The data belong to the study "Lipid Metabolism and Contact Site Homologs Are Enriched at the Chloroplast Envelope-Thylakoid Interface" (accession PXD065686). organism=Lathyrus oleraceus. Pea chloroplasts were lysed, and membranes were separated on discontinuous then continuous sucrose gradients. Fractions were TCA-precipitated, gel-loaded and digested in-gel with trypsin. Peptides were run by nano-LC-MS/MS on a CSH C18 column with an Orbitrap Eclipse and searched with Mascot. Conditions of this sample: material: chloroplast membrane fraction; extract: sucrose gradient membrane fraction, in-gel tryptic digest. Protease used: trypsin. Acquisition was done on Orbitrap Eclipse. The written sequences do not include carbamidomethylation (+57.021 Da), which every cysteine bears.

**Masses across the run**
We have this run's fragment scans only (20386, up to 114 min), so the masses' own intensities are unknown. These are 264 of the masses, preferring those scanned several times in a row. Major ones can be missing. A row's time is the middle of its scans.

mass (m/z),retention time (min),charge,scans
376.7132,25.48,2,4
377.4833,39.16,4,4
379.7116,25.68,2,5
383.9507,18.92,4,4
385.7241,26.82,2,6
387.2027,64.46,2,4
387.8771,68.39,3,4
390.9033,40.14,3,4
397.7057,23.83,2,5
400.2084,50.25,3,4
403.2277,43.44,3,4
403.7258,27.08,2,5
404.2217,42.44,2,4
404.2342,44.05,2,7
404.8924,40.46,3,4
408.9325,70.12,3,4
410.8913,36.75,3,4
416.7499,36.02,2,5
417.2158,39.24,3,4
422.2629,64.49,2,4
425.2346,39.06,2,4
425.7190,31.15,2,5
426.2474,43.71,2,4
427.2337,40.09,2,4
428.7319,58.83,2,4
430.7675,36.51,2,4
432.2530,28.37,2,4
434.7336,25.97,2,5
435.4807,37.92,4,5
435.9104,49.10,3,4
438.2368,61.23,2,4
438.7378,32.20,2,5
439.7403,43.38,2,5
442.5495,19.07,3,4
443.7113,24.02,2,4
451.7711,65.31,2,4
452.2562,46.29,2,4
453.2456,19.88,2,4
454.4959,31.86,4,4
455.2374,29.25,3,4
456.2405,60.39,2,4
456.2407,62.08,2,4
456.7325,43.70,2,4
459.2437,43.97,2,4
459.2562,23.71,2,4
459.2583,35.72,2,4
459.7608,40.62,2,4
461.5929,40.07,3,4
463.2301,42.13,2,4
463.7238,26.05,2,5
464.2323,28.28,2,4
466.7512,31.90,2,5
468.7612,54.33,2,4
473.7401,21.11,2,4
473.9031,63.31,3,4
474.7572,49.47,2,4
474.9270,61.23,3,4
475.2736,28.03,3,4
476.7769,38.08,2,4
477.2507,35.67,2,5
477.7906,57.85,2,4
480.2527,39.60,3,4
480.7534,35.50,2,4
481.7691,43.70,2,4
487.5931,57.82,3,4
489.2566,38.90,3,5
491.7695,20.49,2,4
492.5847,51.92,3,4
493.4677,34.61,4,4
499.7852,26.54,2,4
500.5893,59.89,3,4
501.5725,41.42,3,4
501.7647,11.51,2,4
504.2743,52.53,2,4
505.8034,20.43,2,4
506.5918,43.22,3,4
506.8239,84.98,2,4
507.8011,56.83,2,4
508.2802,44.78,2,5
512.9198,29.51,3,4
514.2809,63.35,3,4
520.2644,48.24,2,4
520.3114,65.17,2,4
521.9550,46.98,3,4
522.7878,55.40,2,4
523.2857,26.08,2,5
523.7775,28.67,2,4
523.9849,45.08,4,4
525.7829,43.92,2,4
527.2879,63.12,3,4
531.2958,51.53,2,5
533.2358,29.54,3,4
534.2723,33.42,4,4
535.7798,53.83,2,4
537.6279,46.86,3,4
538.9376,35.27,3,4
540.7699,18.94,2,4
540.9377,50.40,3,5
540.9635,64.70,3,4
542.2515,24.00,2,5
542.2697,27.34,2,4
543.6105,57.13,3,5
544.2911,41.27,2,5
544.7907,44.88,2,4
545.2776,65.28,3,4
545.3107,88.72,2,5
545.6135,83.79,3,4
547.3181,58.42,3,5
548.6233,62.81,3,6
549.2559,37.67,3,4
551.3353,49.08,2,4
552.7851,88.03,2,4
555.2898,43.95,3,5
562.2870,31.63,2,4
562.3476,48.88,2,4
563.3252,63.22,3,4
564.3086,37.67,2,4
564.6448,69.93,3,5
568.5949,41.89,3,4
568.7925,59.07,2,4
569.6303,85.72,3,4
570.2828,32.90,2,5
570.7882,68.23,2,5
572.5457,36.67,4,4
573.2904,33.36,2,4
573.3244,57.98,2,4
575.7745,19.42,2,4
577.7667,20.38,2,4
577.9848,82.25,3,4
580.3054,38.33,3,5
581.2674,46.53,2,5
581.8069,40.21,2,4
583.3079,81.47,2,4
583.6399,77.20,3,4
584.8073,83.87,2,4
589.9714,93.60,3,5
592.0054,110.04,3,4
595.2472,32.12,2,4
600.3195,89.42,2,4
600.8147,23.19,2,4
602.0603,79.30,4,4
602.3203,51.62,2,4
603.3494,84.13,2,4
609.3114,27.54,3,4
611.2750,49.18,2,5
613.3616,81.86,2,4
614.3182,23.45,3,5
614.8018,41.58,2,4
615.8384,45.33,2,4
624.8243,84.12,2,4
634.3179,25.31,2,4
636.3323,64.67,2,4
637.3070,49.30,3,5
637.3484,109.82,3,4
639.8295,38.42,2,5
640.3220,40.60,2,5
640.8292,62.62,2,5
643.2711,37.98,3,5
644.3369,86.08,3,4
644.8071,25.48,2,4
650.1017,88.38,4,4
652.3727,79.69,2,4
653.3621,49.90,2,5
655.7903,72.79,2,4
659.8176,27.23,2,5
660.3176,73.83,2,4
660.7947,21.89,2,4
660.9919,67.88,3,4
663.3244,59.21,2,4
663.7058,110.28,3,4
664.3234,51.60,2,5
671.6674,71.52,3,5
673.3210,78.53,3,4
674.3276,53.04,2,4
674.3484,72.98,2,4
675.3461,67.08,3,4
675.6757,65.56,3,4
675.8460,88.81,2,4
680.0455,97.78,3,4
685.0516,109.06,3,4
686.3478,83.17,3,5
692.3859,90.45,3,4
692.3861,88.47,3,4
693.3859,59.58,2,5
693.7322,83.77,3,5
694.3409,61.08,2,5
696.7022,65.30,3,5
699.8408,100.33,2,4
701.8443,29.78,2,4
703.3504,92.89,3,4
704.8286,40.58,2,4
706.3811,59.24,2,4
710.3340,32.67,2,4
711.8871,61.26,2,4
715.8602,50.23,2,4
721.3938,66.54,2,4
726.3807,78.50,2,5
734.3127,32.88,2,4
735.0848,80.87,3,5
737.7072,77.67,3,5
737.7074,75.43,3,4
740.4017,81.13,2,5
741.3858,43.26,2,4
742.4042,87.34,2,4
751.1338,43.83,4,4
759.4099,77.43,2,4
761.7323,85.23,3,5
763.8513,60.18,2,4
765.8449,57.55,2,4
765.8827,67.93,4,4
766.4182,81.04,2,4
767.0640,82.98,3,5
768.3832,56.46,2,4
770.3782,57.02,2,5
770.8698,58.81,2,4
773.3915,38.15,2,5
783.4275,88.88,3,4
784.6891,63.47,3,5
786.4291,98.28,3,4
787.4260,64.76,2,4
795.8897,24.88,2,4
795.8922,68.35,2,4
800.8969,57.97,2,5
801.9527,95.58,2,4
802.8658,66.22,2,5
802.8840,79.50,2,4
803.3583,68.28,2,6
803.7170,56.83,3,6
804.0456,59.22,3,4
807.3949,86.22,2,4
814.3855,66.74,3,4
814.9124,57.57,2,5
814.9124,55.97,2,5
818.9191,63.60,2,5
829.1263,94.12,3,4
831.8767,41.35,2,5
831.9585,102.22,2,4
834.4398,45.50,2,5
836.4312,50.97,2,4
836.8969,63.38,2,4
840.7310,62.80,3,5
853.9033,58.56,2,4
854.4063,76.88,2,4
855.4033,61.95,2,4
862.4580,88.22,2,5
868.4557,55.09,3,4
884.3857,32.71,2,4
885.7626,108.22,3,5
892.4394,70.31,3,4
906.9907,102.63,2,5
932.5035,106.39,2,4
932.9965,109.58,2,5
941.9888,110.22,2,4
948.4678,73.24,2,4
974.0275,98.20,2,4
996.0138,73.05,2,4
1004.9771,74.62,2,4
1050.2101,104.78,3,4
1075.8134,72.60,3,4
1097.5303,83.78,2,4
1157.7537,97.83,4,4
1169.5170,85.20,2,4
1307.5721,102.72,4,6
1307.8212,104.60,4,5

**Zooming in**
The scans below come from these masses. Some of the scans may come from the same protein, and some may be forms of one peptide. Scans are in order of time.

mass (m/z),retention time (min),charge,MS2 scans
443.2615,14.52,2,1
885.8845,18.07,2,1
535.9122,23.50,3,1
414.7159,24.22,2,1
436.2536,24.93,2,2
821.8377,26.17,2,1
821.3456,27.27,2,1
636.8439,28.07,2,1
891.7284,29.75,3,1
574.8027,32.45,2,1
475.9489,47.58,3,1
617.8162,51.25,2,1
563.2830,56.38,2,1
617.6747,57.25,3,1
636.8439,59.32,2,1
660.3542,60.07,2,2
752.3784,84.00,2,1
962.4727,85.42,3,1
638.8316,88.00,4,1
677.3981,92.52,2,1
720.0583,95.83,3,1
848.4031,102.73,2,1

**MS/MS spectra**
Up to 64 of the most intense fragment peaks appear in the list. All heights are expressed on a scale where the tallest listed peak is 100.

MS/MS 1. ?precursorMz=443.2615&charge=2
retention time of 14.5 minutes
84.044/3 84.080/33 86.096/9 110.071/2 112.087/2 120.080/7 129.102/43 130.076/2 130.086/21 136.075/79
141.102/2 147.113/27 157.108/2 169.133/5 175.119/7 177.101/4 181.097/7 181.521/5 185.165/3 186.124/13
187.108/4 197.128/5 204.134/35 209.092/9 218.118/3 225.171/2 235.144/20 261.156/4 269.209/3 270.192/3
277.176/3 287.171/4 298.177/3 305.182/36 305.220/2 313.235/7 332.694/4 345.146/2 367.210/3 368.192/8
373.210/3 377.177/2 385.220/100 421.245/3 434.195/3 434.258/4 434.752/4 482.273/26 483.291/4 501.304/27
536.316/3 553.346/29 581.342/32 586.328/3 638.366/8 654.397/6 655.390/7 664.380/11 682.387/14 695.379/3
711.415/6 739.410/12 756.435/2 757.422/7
Match: RLDPVTGK
Match confidence: very strong
From: adenylate kinase (KIW84_010529, A0A9D5BE43)
Labelled peaks:
84.080,imm(K-NH3)
86.096,imm(L/I)
112.087,imm(R-NH3)
129.102,y1-H2O+
130.086,y1-NH3+
147.113,y1+
169.133,int PV-CO
186.124,y2-H2O+
187.108,y2-NH3+
197.128,int PV
204.134,y2+
270.192,b2+
287.171,y3-H2O+
298.177,int PVT
305.182,y3+
332.694,b6-H2O++
367.210,b3-H2O+
368.192,b3-NH3+
385.220,b3+
434.258,precursor-H2O++
434.752,precursor-NH3++
482.273,b4+
483.291,y5-H2O+
501.304,y5+
553.346,a5+
581.342,b5+
654.397,a6+
664.380,b6-H2O+
682.387,b6+
711.415,a7+
739.410,b7+

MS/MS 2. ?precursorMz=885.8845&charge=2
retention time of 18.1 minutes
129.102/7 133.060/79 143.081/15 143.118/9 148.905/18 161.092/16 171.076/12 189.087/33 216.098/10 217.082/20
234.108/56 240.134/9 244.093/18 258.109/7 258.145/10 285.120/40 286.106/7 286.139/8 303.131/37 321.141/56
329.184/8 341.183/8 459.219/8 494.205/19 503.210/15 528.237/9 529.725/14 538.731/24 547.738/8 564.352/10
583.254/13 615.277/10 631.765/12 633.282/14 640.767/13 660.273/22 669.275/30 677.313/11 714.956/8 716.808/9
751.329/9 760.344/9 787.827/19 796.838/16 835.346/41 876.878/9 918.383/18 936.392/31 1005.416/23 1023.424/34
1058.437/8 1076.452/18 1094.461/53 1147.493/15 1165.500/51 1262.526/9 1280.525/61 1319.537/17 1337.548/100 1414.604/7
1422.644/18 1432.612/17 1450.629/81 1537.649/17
Match: KDQSSSSDTSAAN(deam)GISTN
Match confidence: very strong
From: DUF7733 domain-containing protein (KIW84_076359, A0A9D4VWC8)
Labelled peaks:
133.060,y1+
143.081,int AA
161.092,int TS-CO
171.076,int TS-H2O
189.087,int TS
216.098,y2-H2O+
217.082,y2-NH3+
234.108,y2+
240.134,int GIS-H2O
244.093,int DQ
258.109,int AAN(deam)
258.145,int GIS
286.139,int N(deam)GI
303.131,y3-H2O+
321.141,y3+
459.219,b4+
503.210,b10-H2O++
528.237,b5-H2O+
538.731,b11-H2O++
547.738,b11++
583.254,b12++
615.277,b6-H2O+
631.765,b13-H2O++
633.282,b6+
640.767,b13++
669.275,b14++
677.313,y7+
716.808,b15-H2O++
835.346,b8+
876.878,precursor-H2O++
918.383,b9-H2O+
936.392,b9+
1005.416,b10-H2O+
1023.424,b10+
1076.452,b11-H2O+
1094.461,b11+
1147.493,b12-H2O+
1165.500,b12+
1262.526,b13-H2O+
1280.525,b13+
1319.537,b14-H2O+
1337.548,b14+
1422.644,a15+
1432.612,b15-H2O+
1450.629,b15+
1537.649,b16+

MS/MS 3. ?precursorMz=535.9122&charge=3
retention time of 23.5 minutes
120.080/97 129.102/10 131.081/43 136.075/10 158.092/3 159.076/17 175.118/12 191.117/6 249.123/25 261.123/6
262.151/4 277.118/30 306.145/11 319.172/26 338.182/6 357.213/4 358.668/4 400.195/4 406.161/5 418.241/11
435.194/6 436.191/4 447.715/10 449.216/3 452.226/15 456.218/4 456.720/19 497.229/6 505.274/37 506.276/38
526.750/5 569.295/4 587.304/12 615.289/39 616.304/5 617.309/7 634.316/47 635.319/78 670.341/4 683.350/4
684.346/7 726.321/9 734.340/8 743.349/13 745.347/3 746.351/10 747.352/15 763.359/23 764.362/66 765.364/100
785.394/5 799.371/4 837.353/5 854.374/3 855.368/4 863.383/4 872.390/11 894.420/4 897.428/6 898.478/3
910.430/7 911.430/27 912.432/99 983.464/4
Match: KLDTEM(ox)EQYNYR
Match confidence: strong
From: Tetrapyrrole-binding protein (KIW84_075813, A0A9D4ZYK1)
Labelled peaks:
136.075,imm(Y)
158.092,y1-NH3+
175.118,y1+
338.182,y2+
357.213,b3+
358.668,b6-H2O++
452.226,y3+
569.295,b5-H2O+
587.304,b5+
615.289,y4+
670.341,b6-CH4SO+
726.321,y5-NH3+
734.340,b6+
743.349,y5+
854.374,y6-H2O+
855.368,y6-NH3+
863.383,b7+
872.390,y6+
Further peaks fit a co-eluting peptide: SAFEESVGSR, charge 2, m/z 534.75; its peaks: b2+ 159.076, y2+ 262.151, b3+ 306.145, y3+ 319.172, y4+ 418.241, y5+ 505.274, y6+ 634.316, y7+ 763.359, y8+ 910.430

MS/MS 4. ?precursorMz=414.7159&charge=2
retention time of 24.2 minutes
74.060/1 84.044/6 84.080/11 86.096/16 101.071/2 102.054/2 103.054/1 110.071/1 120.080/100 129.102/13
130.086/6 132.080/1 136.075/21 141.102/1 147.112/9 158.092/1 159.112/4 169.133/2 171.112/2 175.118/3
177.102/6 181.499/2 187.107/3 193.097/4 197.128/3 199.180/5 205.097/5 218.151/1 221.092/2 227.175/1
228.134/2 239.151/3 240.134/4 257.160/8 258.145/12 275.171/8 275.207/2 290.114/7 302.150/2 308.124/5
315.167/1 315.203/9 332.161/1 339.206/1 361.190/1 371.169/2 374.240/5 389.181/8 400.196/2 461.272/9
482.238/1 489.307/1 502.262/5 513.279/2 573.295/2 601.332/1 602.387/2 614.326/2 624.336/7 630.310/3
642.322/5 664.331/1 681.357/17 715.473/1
Match: FGYSVQK
Match confidence: very strong
From: Tetrapyrrole-binding protein (KIW84_075813, A0A9D4ZYK1)
Labelled peaks:
84.044,imm(Q-NH3)
84.080,imm(K-NH3)
101.071,imm(Q)
120.080,imm(F)
129.102,y1-H2O+
130.086,y1-NH3+
136.075,imm(Y)
147.112,y1+
159.112,int SV-CO
177.102,a2+
187.107,int SV
193.097,int GY-CO
205.097,b2+
221.092,int GY
228.134,int VQ
257.160,y2-H2O+
258.145,y2-NH3+
275.171,y2+
290.114,int GYS-H2O
308.124,int GYS
315.167,int SVQ
374.240,y3+
461.272,y4+
624.336,y5+
664.331,y6-NH3+
681.357,y6+

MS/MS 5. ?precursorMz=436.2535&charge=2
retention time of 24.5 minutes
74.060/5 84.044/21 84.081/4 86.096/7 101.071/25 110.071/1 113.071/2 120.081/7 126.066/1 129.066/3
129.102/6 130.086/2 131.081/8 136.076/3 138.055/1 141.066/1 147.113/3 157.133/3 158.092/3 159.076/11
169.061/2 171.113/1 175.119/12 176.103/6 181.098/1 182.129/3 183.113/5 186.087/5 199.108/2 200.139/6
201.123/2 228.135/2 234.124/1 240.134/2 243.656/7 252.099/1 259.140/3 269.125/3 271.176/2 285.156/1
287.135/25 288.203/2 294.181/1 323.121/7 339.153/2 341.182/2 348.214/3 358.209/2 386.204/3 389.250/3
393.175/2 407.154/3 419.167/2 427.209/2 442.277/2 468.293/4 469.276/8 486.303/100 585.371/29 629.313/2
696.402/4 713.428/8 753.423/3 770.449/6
Match: TGQVPTLR
Match confidence: very strong
From: Protein root UVB sensitive 6 (KIW84_040022, A0A9D4X413)
Labelled peaks:
74.060,a1+
84.044,imm(Q-NH3)
86.096,imm(L/I)
101.071,imm(Q)
131.081,a2+
141.066,b2-H2O+
158.092,y1-NH3+
159.076,b2+
171.113,int PT-CO
175.119,y1+
181.098,int PT-H2O
186.087,int GQ
199.108,int PT
200.139,int QV-CO
228.135,int QV
243.656,y4++
259.140,a3+
269.125,b3-H2O+
271.176,y2-NH3+
285.156,int GQV
287.135,b3+
288.203,y2+
348.214,y6-H2O++
358.209,a4+
386.204,b4+
389.250,y3+
468.293,y4-H2O+
469.276,y4-NH3+
486.303,y4+
585.371,y5+
696.402,y6-NH3+
713.428,y6+
753.423,y7-NH3+
770.449,y7+

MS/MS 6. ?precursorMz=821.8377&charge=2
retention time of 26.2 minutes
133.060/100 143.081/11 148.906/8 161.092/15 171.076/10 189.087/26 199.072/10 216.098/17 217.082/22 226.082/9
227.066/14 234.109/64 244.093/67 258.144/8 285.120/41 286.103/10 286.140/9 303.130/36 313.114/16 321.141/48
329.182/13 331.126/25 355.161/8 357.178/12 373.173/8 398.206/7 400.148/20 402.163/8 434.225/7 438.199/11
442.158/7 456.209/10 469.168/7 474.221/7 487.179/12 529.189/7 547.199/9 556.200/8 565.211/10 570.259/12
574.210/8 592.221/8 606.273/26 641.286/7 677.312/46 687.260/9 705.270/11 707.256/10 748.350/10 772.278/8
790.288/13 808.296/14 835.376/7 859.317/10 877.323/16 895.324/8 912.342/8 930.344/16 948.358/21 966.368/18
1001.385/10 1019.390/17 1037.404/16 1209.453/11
Relative to scan 2, this peptide measures about 128.09 Da lighter. Shared peaks include that scan's y1+, y2+, y3+ and y7+. Shifted by that mass: that scan's b4+ to 331.126 (b3+ here), b9+ to 808.296 (b8+ here), b10+ to 895.324 (b9+ here), b11+ to 966.368 (b10+ here), b12+ to 1037.404 (b11+ here).
Match: DQSSSSDTSAAN(deam)GISTN
Match confidence: strong
From: DUF7733 domain-containing protein (KIW84_076359, A0A9D4VWC8)
Labelled peaks:
133.060,y1+
143.081,int AA
161.092,int TS-CO
171.076,int TS-H2O
189.087,int TS
216.098,a2+
217.082,y2-NH3+
226.082,b2-H2O+
227.066,b2-NH3+
234.109,y2+
244.093,b2+
258.144,int GIS
286.140,int N(deam)GI
303.130,a3+
313.114,b3-H2O+
321.141,y3+
331.126,b3+
357.178,int AN(deam)GI
373.173,int N(deam)GIS
400.148,b4-H2O+
434.225,y4+
474.221,y5-NH3+
487.179,b5-H2O+
574.210,b6-H2O+
592.221,b6+
606.273,y6+
677.312,y7+
748.350,y8+
790.288,b8-H2O+
808.296,b8+
835.376,y9+
877.323,b9-H2O+
895.324,b9+
948.358,b10-H2O+
966.368,b10+
1019.390,b11-H2O+
1037.404,b11+
1209.453,b13+

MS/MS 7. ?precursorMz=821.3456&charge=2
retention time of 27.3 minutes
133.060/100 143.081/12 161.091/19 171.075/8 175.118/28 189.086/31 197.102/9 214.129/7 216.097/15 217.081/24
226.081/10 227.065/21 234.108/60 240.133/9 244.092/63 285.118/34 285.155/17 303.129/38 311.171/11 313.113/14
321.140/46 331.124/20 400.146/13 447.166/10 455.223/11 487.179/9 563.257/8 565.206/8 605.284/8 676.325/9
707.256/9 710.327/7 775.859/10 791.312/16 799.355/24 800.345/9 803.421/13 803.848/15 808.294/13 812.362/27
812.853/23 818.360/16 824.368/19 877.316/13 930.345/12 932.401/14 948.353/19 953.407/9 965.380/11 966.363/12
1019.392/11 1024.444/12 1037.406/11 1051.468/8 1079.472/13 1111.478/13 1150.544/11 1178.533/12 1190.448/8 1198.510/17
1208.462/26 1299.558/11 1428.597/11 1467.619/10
Compared with scan 6, this peptide measures about 0.98 Da lighter. The peaks in common include that scan's b2+, b3+, b8+, b10+, b11+, y1+, y2+ and y3+. Moved by the same mass: scan 6's b13+ to 1208.462, y6+ to 605.284, y7+ to 676.325.
Match: DQSSSSDTSAANGISTN
Match confidence: very strong
From: DUF7733 domain-containing protein (KIW84_076359, A0A9D4VWC8)
Labelled peaks:
133.060,y1+
143.081,int AA
161.091,int TS-CO
171.075,int TS-H2O
189.086,int TS
216.097,a2+
217.081,y2-NH3+
226.081,b2-H2O+
227.065,b2-NH3+
234.108,y2+
244.092,b2+
285.155,int NGI
303.129,a3+
313.113,b3-H2O+
321.140,y3+
331.124,b3+
400.146,b4-H2O+
487.179,b5-H2O+
605.284,y6+
676.325,y7+
808.294,b8+
877.316,b9-H2O+
948.353,b10-H2O+
966.363,b10+
1019.392,b11-H2O+
1037.406,b11+
1190.448,b13-H2O+
1208.462,b13+
Further peaks fit a co-eluting peptide: GRETSSAENFVCER, charge 2, m/z 821.37; its peaks: y1+ 175.118, b2+ 214.129, y4+ 563.257, y5+ 710.327, b8+ 818.360, y6+ 824.368, b9+ 932.401, y7+ 953.407, y8+ 1024.444, b10+ 1079.472, y9+ 1111.478, b11+ 1178.533, y10+ 1198.510, y11+ 1299.558, y12+ 1428.597, b13+ 1467.619

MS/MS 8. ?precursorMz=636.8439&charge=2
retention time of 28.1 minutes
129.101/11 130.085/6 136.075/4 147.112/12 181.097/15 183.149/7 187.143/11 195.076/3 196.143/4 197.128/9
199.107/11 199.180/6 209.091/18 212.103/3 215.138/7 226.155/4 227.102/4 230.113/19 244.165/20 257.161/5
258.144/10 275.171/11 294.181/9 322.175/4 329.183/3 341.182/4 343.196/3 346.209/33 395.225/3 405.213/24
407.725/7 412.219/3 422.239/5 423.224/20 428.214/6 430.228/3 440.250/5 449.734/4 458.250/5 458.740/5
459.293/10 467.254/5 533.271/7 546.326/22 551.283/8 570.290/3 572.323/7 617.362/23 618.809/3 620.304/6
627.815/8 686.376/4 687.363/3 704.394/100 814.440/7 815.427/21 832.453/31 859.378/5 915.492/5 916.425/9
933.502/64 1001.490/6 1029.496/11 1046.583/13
Match: EPITQSASIAQK
Match confidence: very strong
From: Transmembrane protein (KIW84_052728, A0A9D4WSI8)
Labelled peaks:
129.101,y1-H2O+
130.085,y1-NH3+
147.112,y1+
187.143,int IT-CO
197.128,int IT-H2O
199.107,a2+
209.091,b2-H2O+
212.103,int TQ-H2O
215.138,int IT
227.102,b2+
230.113,int TQ
257.161,y2-H2O+
258.144,y2-NH3+
275.171,y2+
322.175,b3-H2O+
329.183,y3-NH3+
343.196,int ITQ
346.209,y3+
407.725,y8-H2O++
423.224,b4-H2O+
430.228,int ITQS
440.250,int PITQ
458.250,y9-H2O++
458.740,y9-NH3++
459.293,y4+
467.254,y9++
546.326,y5+
551.283,b5-H2O+
572.323,y11++
617.362,y6+
687.363,y7-NH3+
704.394,y7+
814.440,y8-H2O+
815.427,y8-NH3+
832.453,y8+
915.492,y9-H2O+
933.502,y9+
1046.583,y10+

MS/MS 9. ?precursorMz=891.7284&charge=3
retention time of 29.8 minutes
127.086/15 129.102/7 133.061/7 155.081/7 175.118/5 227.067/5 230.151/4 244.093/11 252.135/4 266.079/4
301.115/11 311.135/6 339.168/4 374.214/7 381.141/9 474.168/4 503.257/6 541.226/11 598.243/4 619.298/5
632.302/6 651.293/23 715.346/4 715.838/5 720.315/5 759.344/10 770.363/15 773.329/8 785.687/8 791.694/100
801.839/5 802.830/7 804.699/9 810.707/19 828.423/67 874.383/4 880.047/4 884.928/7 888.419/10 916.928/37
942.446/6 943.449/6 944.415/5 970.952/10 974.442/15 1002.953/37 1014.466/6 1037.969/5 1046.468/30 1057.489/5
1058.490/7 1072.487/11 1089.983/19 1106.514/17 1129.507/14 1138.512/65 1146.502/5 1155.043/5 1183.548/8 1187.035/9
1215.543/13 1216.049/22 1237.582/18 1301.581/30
Match: DQGPPSSGN(deam)GGSTTKPM(ox)NDPVEEAQR
Match confidence: very strong
From: Transmembrane protein (KIW84_034511, A0A9D5B194)
Labelled peaks:
127.086,int GP-CO
155.081,int GP
175.118,y1+
227.067,b2-NH3+
230.151,int TK
244.093,b2+
252.135,y4++
301.115,b3+
339.168,int GPPS
374.214,y3+
381.141,b4-NH3+
474.168,int PM(ox)ND
503.257,y4+
541.226,int PPSSGN(deam)
619.298,y11-CH4SO++
632.302,y5+
651.293,y11++
715.346,y12++
791.694,y23+++
828.423,y7+
884.928,y17-CH4SO++
888.419,y16++
916.928,y17++
942.446,y18-CH4SO++
943.449,y8+
970.952,y19-CH4SO++
974.442,y18++
1002.953,y19++
1014.466,y20-CH4SO++
1046.468,y20++
1057.489,y9+
1089.983,y21++
1106.514,y22-CH4SO++
1129.507,y22-H2O++
1138.512,y22++
1155.043,y23-CH4SO++
1183.548,y24-CH4SO++
1187.035,y23++
1215.543,y24++
1216.049,y24++ iso1
1237.582,y11-CH4SO+
1301.581,y11+

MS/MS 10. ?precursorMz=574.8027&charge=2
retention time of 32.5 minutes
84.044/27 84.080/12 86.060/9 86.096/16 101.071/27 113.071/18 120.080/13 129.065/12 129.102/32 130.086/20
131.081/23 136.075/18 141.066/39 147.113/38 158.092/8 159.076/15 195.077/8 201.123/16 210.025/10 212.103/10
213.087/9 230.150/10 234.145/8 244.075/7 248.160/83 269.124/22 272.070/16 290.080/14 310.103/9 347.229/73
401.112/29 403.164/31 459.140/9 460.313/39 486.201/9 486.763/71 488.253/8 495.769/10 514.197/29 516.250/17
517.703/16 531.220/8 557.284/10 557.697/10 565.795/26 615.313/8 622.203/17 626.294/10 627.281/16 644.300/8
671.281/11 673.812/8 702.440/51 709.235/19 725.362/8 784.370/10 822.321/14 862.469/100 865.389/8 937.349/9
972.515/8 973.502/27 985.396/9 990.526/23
Match: GTQCELIVTK
Match confidence: very strong
From: adenylate kinase (KIW84_010529, A0A9D5BE43)
Labelled peaks:
84.044,imm(E-H2O)
84.080,imm(K-NH3)
86.096,imm(L/I)
101.071,imm(Q)
129.102,y1-H2O+
130.086,y1-NH3+
131.081,a2+
141.066,b2-H2O+
147.113,y1+
159.076,b2+
201.123,int VT
230.150,y2-H2O+
248.160,y2+
269.124,b3-H2O+
272.070,int CE-H2O
290.080,int CE
347.229,y3+
403.164,int CEL
460.313,y4+
486.763,y8-H2O++
495.769,y8++
516.250,int CELI
531.220,int QCEL
565.795,precursor-H2O++
671.281,b6-H2O+
702.440,y6+
784.370,b7-H2O+
862.469,y7+
972.515,y8-H2O+
973.502,y8-NH3+
990.526,y8+

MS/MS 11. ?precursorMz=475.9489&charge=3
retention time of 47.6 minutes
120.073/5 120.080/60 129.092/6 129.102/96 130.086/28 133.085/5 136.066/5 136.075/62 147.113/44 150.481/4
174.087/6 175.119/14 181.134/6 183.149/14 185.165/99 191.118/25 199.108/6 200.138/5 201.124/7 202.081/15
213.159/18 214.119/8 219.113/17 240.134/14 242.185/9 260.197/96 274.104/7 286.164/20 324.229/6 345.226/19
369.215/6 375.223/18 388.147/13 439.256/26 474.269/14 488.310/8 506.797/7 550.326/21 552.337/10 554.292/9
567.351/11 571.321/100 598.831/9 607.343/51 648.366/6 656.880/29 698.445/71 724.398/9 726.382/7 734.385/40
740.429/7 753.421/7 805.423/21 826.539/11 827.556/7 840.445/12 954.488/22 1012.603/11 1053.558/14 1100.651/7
Match: IVNSGEKPILDLK
Match confidence: very strong
From: adenylate kinase (KIW84_010529, A0A9D5BE43)
Labelled peaks:
129.102,y1-H2O+
130.086,y1-NH3+
147.113,y1+
174.087,int NS-CO
185.165,a2+
202.081,int NS
213.159,b2+
214.119,int VN
242.185,y2-H2O+
260.197,y2+
274.104,int SGE
324.229,int PIL
375.223,y3+
388.147,int NSGE
439.256,int PILD
488.310,y4+
550.326,y10++
552.337,int PILDL
598.831,y11-NH3++
607.343,y11++
648.366,y12-NH3++
656.880,y12++
698.445,y6+
826.539,y7+
1012.603,y9+
Further peaks fit a co-eluting peptide: FAYPEGIR, charge 2, m/z 476.75; its peaks: y1+ 175.119, b2+ 219.113, y3+ 345.226, y4+ 474.269, y5+ 571.321, y6+ 734.385, y7+ 805.423

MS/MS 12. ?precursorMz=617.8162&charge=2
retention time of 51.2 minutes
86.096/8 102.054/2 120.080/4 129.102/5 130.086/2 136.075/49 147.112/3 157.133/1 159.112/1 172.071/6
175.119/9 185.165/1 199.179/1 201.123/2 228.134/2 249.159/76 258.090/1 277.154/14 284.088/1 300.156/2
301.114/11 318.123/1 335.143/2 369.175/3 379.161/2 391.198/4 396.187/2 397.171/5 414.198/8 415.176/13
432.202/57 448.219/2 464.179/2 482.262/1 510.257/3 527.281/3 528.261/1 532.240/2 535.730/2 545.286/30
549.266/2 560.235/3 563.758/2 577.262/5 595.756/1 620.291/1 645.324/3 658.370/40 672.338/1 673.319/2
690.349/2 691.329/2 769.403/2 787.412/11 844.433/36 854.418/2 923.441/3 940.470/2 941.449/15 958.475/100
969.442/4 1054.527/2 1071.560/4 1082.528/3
Match: YINGEIIPCR
Match confidence: very strong
From: Multiple organellar RNA editing factor 9 (KIW84_015578, A0A9D5BR69)
Labelled peaks:
86.096,imm(L/I)
102.054,imm(E)
136.075,imm(Y)
172.071,int NG
175.119,y1+
228.134,int IN
249.159,a2+
258.090,int PC
277.154,b2+
300.156,int GEI
301.114,int NGE
318.123,y2-NH3+
391.198,b3+
414.198,int INGE
415.176,y3-NH3+
432.202,y3+
448.219,b4+
527.281,y9-H2O++
528.261,y4-NH3+
545.286,y4+
549.266,a5+
560.235,b5-NH3+
577.262,b5+
658.370,y5+
672.338,b6-H2O+
673.319,b6-NH3+
690.349,b6+
769.403,y6-H2O+
787.412,y6+
844.433,y7+
940.470,y8-H2O+
941.449,y8-NH3+
958.475,y8+
1054.527,y9-NH3+
1071.560,y9+

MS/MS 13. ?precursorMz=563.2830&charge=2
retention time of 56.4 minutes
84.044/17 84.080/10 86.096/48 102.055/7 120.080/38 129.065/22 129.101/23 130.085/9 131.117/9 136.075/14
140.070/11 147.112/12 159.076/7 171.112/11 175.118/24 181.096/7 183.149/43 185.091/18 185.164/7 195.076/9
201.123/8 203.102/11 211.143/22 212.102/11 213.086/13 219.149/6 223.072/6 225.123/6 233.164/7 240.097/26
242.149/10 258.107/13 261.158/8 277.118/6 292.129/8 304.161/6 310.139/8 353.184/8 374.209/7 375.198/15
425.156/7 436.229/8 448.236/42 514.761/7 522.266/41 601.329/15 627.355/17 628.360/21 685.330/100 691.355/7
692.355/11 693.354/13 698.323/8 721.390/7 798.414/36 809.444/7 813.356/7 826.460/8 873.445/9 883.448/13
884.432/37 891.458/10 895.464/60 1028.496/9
Match: ETPLYFAER
Match confidence: very strong
From: Tryptophan synthase (KIW84_055048, A0A9D5AKV4)
Labelled peaks:
84.044,imm(E-H2O)
86.096,imm(L/I)
102.055,a1+
120.080,imm(F)
136.075,imm(Y)
175.118,y1+
183.149,int PL-CO
203.102,a2+
211.143,int PL
213.086,b2-H2O+
304.161,y2+
310.139,b3-H2O+
374.209,int PLY
375.198,y3+
448.236,y7++
522.266,y4+
685.330,y5+
798.414,y6+
895.464,y7+

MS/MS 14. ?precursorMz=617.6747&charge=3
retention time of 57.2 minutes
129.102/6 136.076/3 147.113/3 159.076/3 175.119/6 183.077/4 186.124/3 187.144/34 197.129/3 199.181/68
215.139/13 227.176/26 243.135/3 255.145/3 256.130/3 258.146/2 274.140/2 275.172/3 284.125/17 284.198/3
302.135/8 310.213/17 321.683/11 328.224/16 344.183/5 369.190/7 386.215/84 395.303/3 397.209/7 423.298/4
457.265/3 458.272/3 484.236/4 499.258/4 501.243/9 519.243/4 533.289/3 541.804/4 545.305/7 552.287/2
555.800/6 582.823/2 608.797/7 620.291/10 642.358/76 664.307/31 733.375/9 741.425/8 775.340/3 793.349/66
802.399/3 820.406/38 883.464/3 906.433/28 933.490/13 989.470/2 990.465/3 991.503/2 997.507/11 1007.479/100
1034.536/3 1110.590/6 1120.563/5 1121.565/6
Match: VGKDGINAGANLVPSSVPR
Match confidence: strong
From: Transmembrane protein (KIW84_034511, A0A9D5B194)
Labelled peaks:
129.102,a2+
175.119,y1+
186.124,y3++
255.145,y2-NH3+
321.683,y6++
458.272,y4+
499.258,b11++
545.305,y5+
555.800,b12++
642.358,y6+
741.425,y7+
883.464,b10+
997.507,b11+
1110.590,b12+
Further peaks fit a co-eluting peptide: IITIEYDPNR, charge 2, m/z 617.33; its peaks: b2+ 227.176, b3+ 328.224, y3+ 386.215, y4+ 501.243, y5+ 664.307, y6+ 793.349, y7+ 906.433, y8+ 1007.479, y9+ 1120.563

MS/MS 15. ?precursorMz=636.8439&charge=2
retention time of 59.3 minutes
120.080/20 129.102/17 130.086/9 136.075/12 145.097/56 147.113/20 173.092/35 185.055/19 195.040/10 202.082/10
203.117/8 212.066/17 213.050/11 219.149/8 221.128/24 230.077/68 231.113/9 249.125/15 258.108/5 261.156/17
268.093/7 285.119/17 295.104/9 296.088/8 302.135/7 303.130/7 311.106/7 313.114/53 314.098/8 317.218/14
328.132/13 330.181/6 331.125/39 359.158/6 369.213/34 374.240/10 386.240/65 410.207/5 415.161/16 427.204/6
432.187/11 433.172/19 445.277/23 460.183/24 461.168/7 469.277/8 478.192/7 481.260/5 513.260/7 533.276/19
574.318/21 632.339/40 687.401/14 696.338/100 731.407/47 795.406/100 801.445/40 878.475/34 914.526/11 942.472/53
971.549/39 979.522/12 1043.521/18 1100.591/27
Match: TAEGLNLEALNK
Match confidence: very strong
From: Serotonin N-acetyltransferase 2 (KIW84_022726, A0A9D5B5N8)
Labelled peaks:
129.102,y1-H2O+
130.086,y1-NH3+
145.097,a2+
147.113,y1+
173.092,b2+
258.108,int AEG
261.156,y2+
302.135,b3+
359.158,b4+
374.240,y3+
445.277,y4+
574.318,y5+
687.401,y6+
801.445,y7+
914.526,y8+
971.549,y9+
1100.591,y10+

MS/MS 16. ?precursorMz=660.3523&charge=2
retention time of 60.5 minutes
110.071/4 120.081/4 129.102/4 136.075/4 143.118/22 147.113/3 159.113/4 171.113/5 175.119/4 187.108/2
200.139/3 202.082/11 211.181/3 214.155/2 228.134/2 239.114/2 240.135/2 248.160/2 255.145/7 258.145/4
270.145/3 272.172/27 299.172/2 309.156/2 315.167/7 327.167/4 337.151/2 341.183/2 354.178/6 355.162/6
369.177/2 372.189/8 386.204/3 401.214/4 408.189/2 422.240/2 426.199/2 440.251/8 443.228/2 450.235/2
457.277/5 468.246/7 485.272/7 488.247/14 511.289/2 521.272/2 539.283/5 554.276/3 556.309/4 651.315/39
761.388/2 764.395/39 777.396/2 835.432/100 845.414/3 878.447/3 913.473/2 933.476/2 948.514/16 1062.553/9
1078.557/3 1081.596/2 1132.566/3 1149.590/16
Match: GISNIALYSEPR
Match confidence: very strong
From: Serotonin N-acetyltransferase 2 (KIW84_022726, A0A9D5B5N8)
Labelled peaks:
136.075,imm(Y)
143.118,a2+
171.113,b2+
175.119,y1+
200.139,int NI-CO
202.082,int SN
228.134,int NI
240.135,b3-H2O+
255.145,y2-NH3+
258.145,b3+
272.172,y2+
299.172,int NIA
315.167,int ISN
354.178,b4-H2O+
355.162,b4-NH3+
372.189,b4+
386.204,int SNIA
401.214,y3+
457.277,a5+
468.246,b5-NH3+
485.272,b5+
488.247,y4+
539.283,b6-NH3+
556.309,b6+
651.315,y5+
764.395,y6+
835.432,y7+
948.514,y8+
1062.553,y9+
1132.566,y10-NH3+
1149.590,y10+

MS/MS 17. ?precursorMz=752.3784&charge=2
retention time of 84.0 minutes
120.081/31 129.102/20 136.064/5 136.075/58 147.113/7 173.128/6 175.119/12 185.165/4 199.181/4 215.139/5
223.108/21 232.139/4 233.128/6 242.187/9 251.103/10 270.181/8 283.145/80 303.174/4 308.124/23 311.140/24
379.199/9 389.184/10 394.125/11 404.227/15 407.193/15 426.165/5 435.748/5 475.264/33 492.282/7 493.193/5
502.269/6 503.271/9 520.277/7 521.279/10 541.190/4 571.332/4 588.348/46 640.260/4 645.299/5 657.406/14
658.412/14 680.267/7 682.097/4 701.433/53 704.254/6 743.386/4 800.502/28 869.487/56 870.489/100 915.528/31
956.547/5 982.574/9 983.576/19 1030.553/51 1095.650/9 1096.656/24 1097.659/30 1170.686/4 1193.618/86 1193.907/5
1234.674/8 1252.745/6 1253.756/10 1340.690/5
Match: YFYDDVILATQR
Match confidence: very strong
From: adenylate kinase (KIW84_010529, A0A9D5BE43)
Labelled peaks:
120.081,imm(F)
136.075,imm(Y)
175.119,y1+
283.145,a2+
311.140,b2+
394.125,int YDD
404.227,y3+
426.165,int FYD
475.264,y4+
493.193,int YDDV
541.190,int FYDD
588.348,y5+
701.433,y6+
704.254,b5+
800.502,y7+
915.528,y8+
1030.553,y9+
1193.618,y10+
1340.690,y11+
Further peaks fit a co-eluting peptide: SYGVLIPDQGIALR, charge 2, m/z 751.42; its peaks: b2+ 251.103, b3+ 308.124, b4+ 407.193, b5+ 520.277, y6+ 657.406, y8+ 869.487, y9+ 982.574, y10+ 1095.650

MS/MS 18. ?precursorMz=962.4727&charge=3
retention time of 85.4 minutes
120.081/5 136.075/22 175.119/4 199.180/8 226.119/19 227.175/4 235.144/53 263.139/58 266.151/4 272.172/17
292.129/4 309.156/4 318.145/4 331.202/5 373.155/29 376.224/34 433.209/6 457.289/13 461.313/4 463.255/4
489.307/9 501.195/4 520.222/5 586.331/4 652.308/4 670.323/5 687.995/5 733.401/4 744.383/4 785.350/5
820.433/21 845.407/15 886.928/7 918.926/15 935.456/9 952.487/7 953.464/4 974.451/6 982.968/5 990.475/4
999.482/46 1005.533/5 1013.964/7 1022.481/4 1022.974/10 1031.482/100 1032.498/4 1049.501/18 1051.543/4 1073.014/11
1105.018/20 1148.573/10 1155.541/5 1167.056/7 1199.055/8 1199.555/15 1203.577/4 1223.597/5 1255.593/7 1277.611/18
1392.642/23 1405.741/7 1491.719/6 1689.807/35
Match: YVILSTFPQM(ox)PTVDEVNDSFEGKPR
Match confidence: very strong
From: adenylate kinase (KIW84_010529, A0A9D5BE43)
Labelled peaks:
120.081,imm(F)
136.075,imm(Y)
175.119,y1+
199.180,int IL-CO
226.119,int PQ
227.175,int IL
235.144,a2+
263.139,b2+
272.172,y2+
373.155,int PQM(ox)
376.224,b3+
433.209,int STFP
457.289,y4+
461.313,a4+
489.307,b4+
520.222,int FPQM(ox)
586.331,y5+
670.323,int PQM(ox)PTV
733.401,y6+
820.433,y7+
845.407,y15++
886.928,y16-CH4SO++
918.926,y16++
935.456,y8+
974.451,y17-NH3++
999.482,y18-CH4SO++
1022.481,y18-H2O++
1022.974,y18-NH3++
1031.482,y18++
1049.501,y9+
1073.014,y19-CH4SO++
1105.018,y19++
1148.573,y10+
1155.541,y20++
1167.056,y21-CH4SO++
1199.055,y21++
1199.555,y21++ iso1
1223.597,y22-CH4SO++
1255.593,y22++
1277.611,y11+
1392.642,y12+
1491.719,y13+
1689.807,y15+

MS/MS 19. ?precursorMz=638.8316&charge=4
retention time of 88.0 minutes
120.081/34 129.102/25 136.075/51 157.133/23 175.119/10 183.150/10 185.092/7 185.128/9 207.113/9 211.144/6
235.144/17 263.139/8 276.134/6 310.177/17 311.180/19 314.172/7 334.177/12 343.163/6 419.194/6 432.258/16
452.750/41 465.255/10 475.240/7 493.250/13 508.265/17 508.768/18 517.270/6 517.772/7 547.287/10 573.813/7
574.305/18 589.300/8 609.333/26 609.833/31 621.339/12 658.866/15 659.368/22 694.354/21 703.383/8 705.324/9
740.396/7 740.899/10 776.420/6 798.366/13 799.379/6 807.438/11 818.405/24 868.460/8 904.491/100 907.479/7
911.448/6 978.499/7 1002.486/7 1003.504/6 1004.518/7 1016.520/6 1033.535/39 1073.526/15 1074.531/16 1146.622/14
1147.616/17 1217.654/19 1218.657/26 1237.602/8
Match: IKDAFQDPSAYVAIEPLFDKER
Match confidence: very strong
From: Protein root UVB sensitive 6 (KIW84_040022, A0A9D4X413)
Labelled peaks:
120.081,imm(F)
136.075,imm(Y)
157.133,int AI-CO
175.119,y1+
183.150,int PL-CO
185.092,int PS
185.128,int AI
211.144,int PL
235.144,int YV-CO
263.139,int YV
276.134,int FQ
314.172,int AIE
334.177,int AYV
419.194,int PSAY
432.258,y3+
452.750,y7++
508.265,y8-H2O++
508.768,y8-H2O++ iso1
517.270,y8++
517.772,y8++ iso1
547.287,y4+
573.813,y9++
589.300,int PSAYVA
609.333,y10++
609.833,y10++ iso1
658.866,y11++
659.368,y11++ iso1
694.354,y5+
703.383,b6+
740.396,y12++
740.899,y12++ iso1
807.438,y6+
818.405,b7+
904.491,y7+
1002.486,b9+
1033.535,y8+
1073.526,b10+
1074.531,b10+ iso1
1146.622,y9+
1147.616,y9+ iso1
1217.654,y10+
1218.657,y10+ iso1

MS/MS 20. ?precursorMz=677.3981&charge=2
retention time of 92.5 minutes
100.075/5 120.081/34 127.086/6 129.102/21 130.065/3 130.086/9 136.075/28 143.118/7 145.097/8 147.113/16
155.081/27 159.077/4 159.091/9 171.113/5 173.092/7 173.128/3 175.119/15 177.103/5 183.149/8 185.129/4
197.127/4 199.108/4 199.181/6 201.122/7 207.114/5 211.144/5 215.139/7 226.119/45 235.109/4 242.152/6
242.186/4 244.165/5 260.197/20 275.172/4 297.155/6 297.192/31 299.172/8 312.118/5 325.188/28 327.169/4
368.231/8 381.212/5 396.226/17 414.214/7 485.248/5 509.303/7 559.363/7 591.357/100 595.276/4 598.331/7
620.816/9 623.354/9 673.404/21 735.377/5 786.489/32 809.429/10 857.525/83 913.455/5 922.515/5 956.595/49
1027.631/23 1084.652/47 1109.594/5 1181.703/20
Match: ATPGAVAINWILK
Match confidence: very strong
From: Protein root UVB sensitive 6 (KIW84_040022, A0A9D4X413)
Labelled peaks:
129.102,y1-H2O+
130.086,y1-NH3+
143.118,int AV-CO
145.097,a2+
147.113,y1+
155.081,b2-H2O+
159.091,imm(W)
171.113,int AV
173.092,b2+
185.129,int AI
199.108,int TP
226.119,int PGA
242.152,a3+
242.186,y2-H2O+
260.197,y2+
299.172,a4+
325.188,int PGAV
327.169,b4+
396.226,int PGAVA
414.214,int INW
485.248,int AINW
559.363,y4+
591.357,y11++
673.404,y5+
786.489,y6+
857.525,y7+
956.595,y8+
1027.631,y9+
1084.652,y10+
1181.703,y11+

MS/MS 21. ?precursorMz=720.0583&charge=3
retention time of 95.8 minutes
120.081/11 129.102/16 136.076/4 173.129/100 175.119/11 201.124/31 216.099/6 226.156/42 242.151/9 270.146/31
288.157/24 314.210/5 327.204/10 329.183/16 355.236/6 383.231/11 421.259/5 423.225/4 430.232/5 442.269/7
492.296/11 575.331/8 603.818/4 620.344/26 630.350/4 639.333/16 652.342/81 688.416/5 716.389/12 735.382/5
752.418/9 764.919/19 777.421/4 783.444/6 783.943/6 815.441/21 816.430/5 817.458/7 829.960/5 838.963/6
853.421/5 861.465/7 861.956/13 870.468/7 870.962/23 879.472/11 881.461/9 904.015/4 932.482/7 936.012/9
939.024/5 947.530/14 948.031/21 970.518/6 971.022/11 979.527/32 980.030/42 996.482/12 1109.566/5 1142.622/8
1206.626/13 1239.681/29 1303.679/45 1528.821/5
Match: SLSLQTPKPPLDELM(ox)AFVR
Match confidence: very strong
From: Protein root UVB sensitive 6 (KIW84_040022, A0A9D4X413)
Labelled peaks:
120.081,imm(F)
173.129,a2+
175.119,y1+
201.124,b2+
226.156,int PK
242.151,int LQ
270.146,b3-H2O+
288.157,b3+
314.210,int LSL
327.204,int TPK
329.183,int SLQ
383.231,b4-H2O+
421.259,y3+
423.225,int PPLD
430.232,int SLQT
442.269,int LSLQ
492.296,y4+
575.331,y5-CH4SO+
603.818,y10++
620.344,y11-CH4SO++
630.350,b6+
639.333,y5+
652.342,y11++
688.416,y6-CH4SO+
716.389,y12++
735.382,y6-NH3+
752.418,y6+
764.919,y13++
783.444,y14-CH4SO++
783.943,y14-CH4SO++ iso1
815.441,y14++
817.458,y7-CH4SO+
870.468,y15-H2O++
870.962,y15-NH3++
879.472,y15++
881.461,y7+
904.015,y16-CH4SO++
932.482,y8-CH4SO+
936.012,y16++
947.530,y17-CH4SO++
948.031,y17-CH4SO++ iso1
970.518,y17-H2O++
971.022,y17-NH3++
979.527,y17++
980.030,y17++ iso1
996.482,y8+
1109.566,y9+
1142.622,y10-CH4SO+
1206.626,y10+
1239.681,y11-CH4SO+
1303.679,y11+
1528.821,y13+

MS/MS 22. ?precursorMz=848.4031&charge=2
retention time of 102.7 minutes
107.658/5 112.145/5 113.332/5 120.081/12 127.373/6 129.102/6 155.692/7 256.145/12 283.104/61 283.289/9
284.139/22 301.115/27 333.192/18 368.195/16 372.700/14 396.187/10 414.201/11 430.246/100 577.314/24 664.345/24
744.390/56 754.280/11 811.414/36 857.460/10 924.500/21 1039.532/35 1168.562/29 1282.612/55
Match: EGNLNEDIFSFPWK
Match confidence: very strong
From: Protein root UVB sensitive 6 (KIW84_040022, A0A9D4X413)
Labelled peaks:
120.081,imm(F)
129.102,y1-H2O+
256.145,int PW-CO
283.104,b3-H2O+
284.139,int PW
301.115,b3+
333.192,y2+
396.187,b4-H2O+
414.201,b4+
430.246,y3+
577.314,y4+
664.345,y5+
811.414,y6+
924.500,y7+
1039.532,y8+
1168.562,y9+
1282.612,y10+

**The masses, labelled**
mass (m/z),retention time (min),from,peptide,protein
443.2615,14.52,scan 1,RLDPVTGK,adenylate kinase (A0A9D5BE43)
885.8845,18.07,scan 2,KDQSSSSDTSAAN(deam)GISTN,DUF7733 domain-containing protein (A0A9D4VWC8)
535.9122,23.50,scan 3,KLDTEM(ox)EQYNYR,Tetrapyrrole-binding protein (A0A9D4ZYK1)
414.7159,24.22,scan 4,FGYSVQK,Tetrapyrrole-binding protein (A0A9D4ZYK1)
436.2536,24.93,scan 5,TGQVPTLR,Protein root UVB sensitive 6 (A0A9D4X413)
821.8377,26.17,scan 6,DQSSSSDTSAAN(deam)GISTN,DUF7733 domain-containing protein (A0A9D4VWC8)
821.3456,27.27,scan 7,DQSSSSDTSAANGISTN,DUF7733 domain-containing protein (A0A9D4VWC8)
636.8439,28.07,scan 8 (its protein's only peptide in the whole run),EPITQSASIAQK,Transmembrane protein (A0A9D4WSI8) (rests on one peptide)
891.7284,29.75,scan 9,DQGPPSSGN(deam)GGSTTKPM(ox)NDPVEEAQR,Transmembrane protein (A0A9D5B194)
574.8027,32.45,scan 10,GTQCELIVTK,adenylate kinase (A0A9D5BE43)
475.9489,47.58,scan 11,IVNSGEKPILDLK,adenylate kinase (A0A9D5BE43)
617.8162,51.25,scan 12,YINGEIIPCR,Multiple organellar RNA editing factor 9 (A0A9D5BR69)
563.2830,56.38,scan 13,ETPLYFAER,Tryptophan synthase (A0A9D5AKV4)
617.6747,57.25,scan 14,VGKDGINAGANLVPSSVPR,Transmembrane protein (A0A9D5B194)
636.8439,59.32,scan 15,TAEGLNLEALNK,Serotonin N-acetyltransferase 2 (A0A9D5B5N8)
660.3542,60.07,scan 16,GISNIALYSEPR,Serotonin N-acetyltransferase 2 (A0A9D5B5N8)
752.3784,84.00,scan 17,YFYDDVILATQR,adenylate kinase (A0A9D5BE43)
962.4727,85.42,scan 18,YVILSTFPQM(ox)PTVDEVNDSFEGKPR,adenylate kinase (A0A9D5BE43)
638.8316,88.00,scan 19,IKDAFQDPSAYVAIEPLFDKER,Protein root UVB sensitive 6 (A0A9D4X413)
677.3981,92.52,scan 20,ATPGAVAINWILK,Protein root UVB sensitive 6 (A0A9D4X413)
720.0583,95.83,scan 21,SLSLQTPKPPLDELM(ox)AFVR,Protein root UVB sensitive 6 (A0A9D4X413)
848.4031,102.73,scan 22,EGNLNEDIFSFPWK,Protein root UVB sensitive 6 (A0A9D4X413)

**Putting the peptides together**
- Scans 1, 10, 11, 17 and 18: 5 peptides of adenylate kinase (KIW84_010529, A0A9D5BE43). These scans cover residues 89-98, 200-207, 288-300, 330-341 and 554-578 of its 595 residues.
- Scans 2, 6 and 7: 2 peptides of DUF7733 domain-containing protein (KIW84_076359, A0A9D4VWC8). These scans cover residues 206-223 of its 223 residues.
- Scans 3 and 4: 2 peptides of Tetrapyrrole-binding protein (KIW84_075813, A0A9D4ZYK1). These scans cover residues 139-145 and 167-178 of its 256 residues.
- Scans 5, 19, 20, 21 and 22: 5 peptides of Protein root UVB sensitive 6 (KIW84_040022, A0A9D4X413). These scans cover residues 92-110, 162-174, 333-354 and 364-385 of its 509 residues.
- Scans 9 and 14: 2 peptides of Transmembrane protein (KIW84_034511, A0A9D5B194). These scans cover residues 81-99 and 145-170 of its 176 residues.
- Scans 15 and 16: 2 peptides of Serotonin N-acetyltransferase 2 (KIW84_022726, A0A9D5B5N8). These scans cover residues 57-68 and 150-161 of its 190 residues.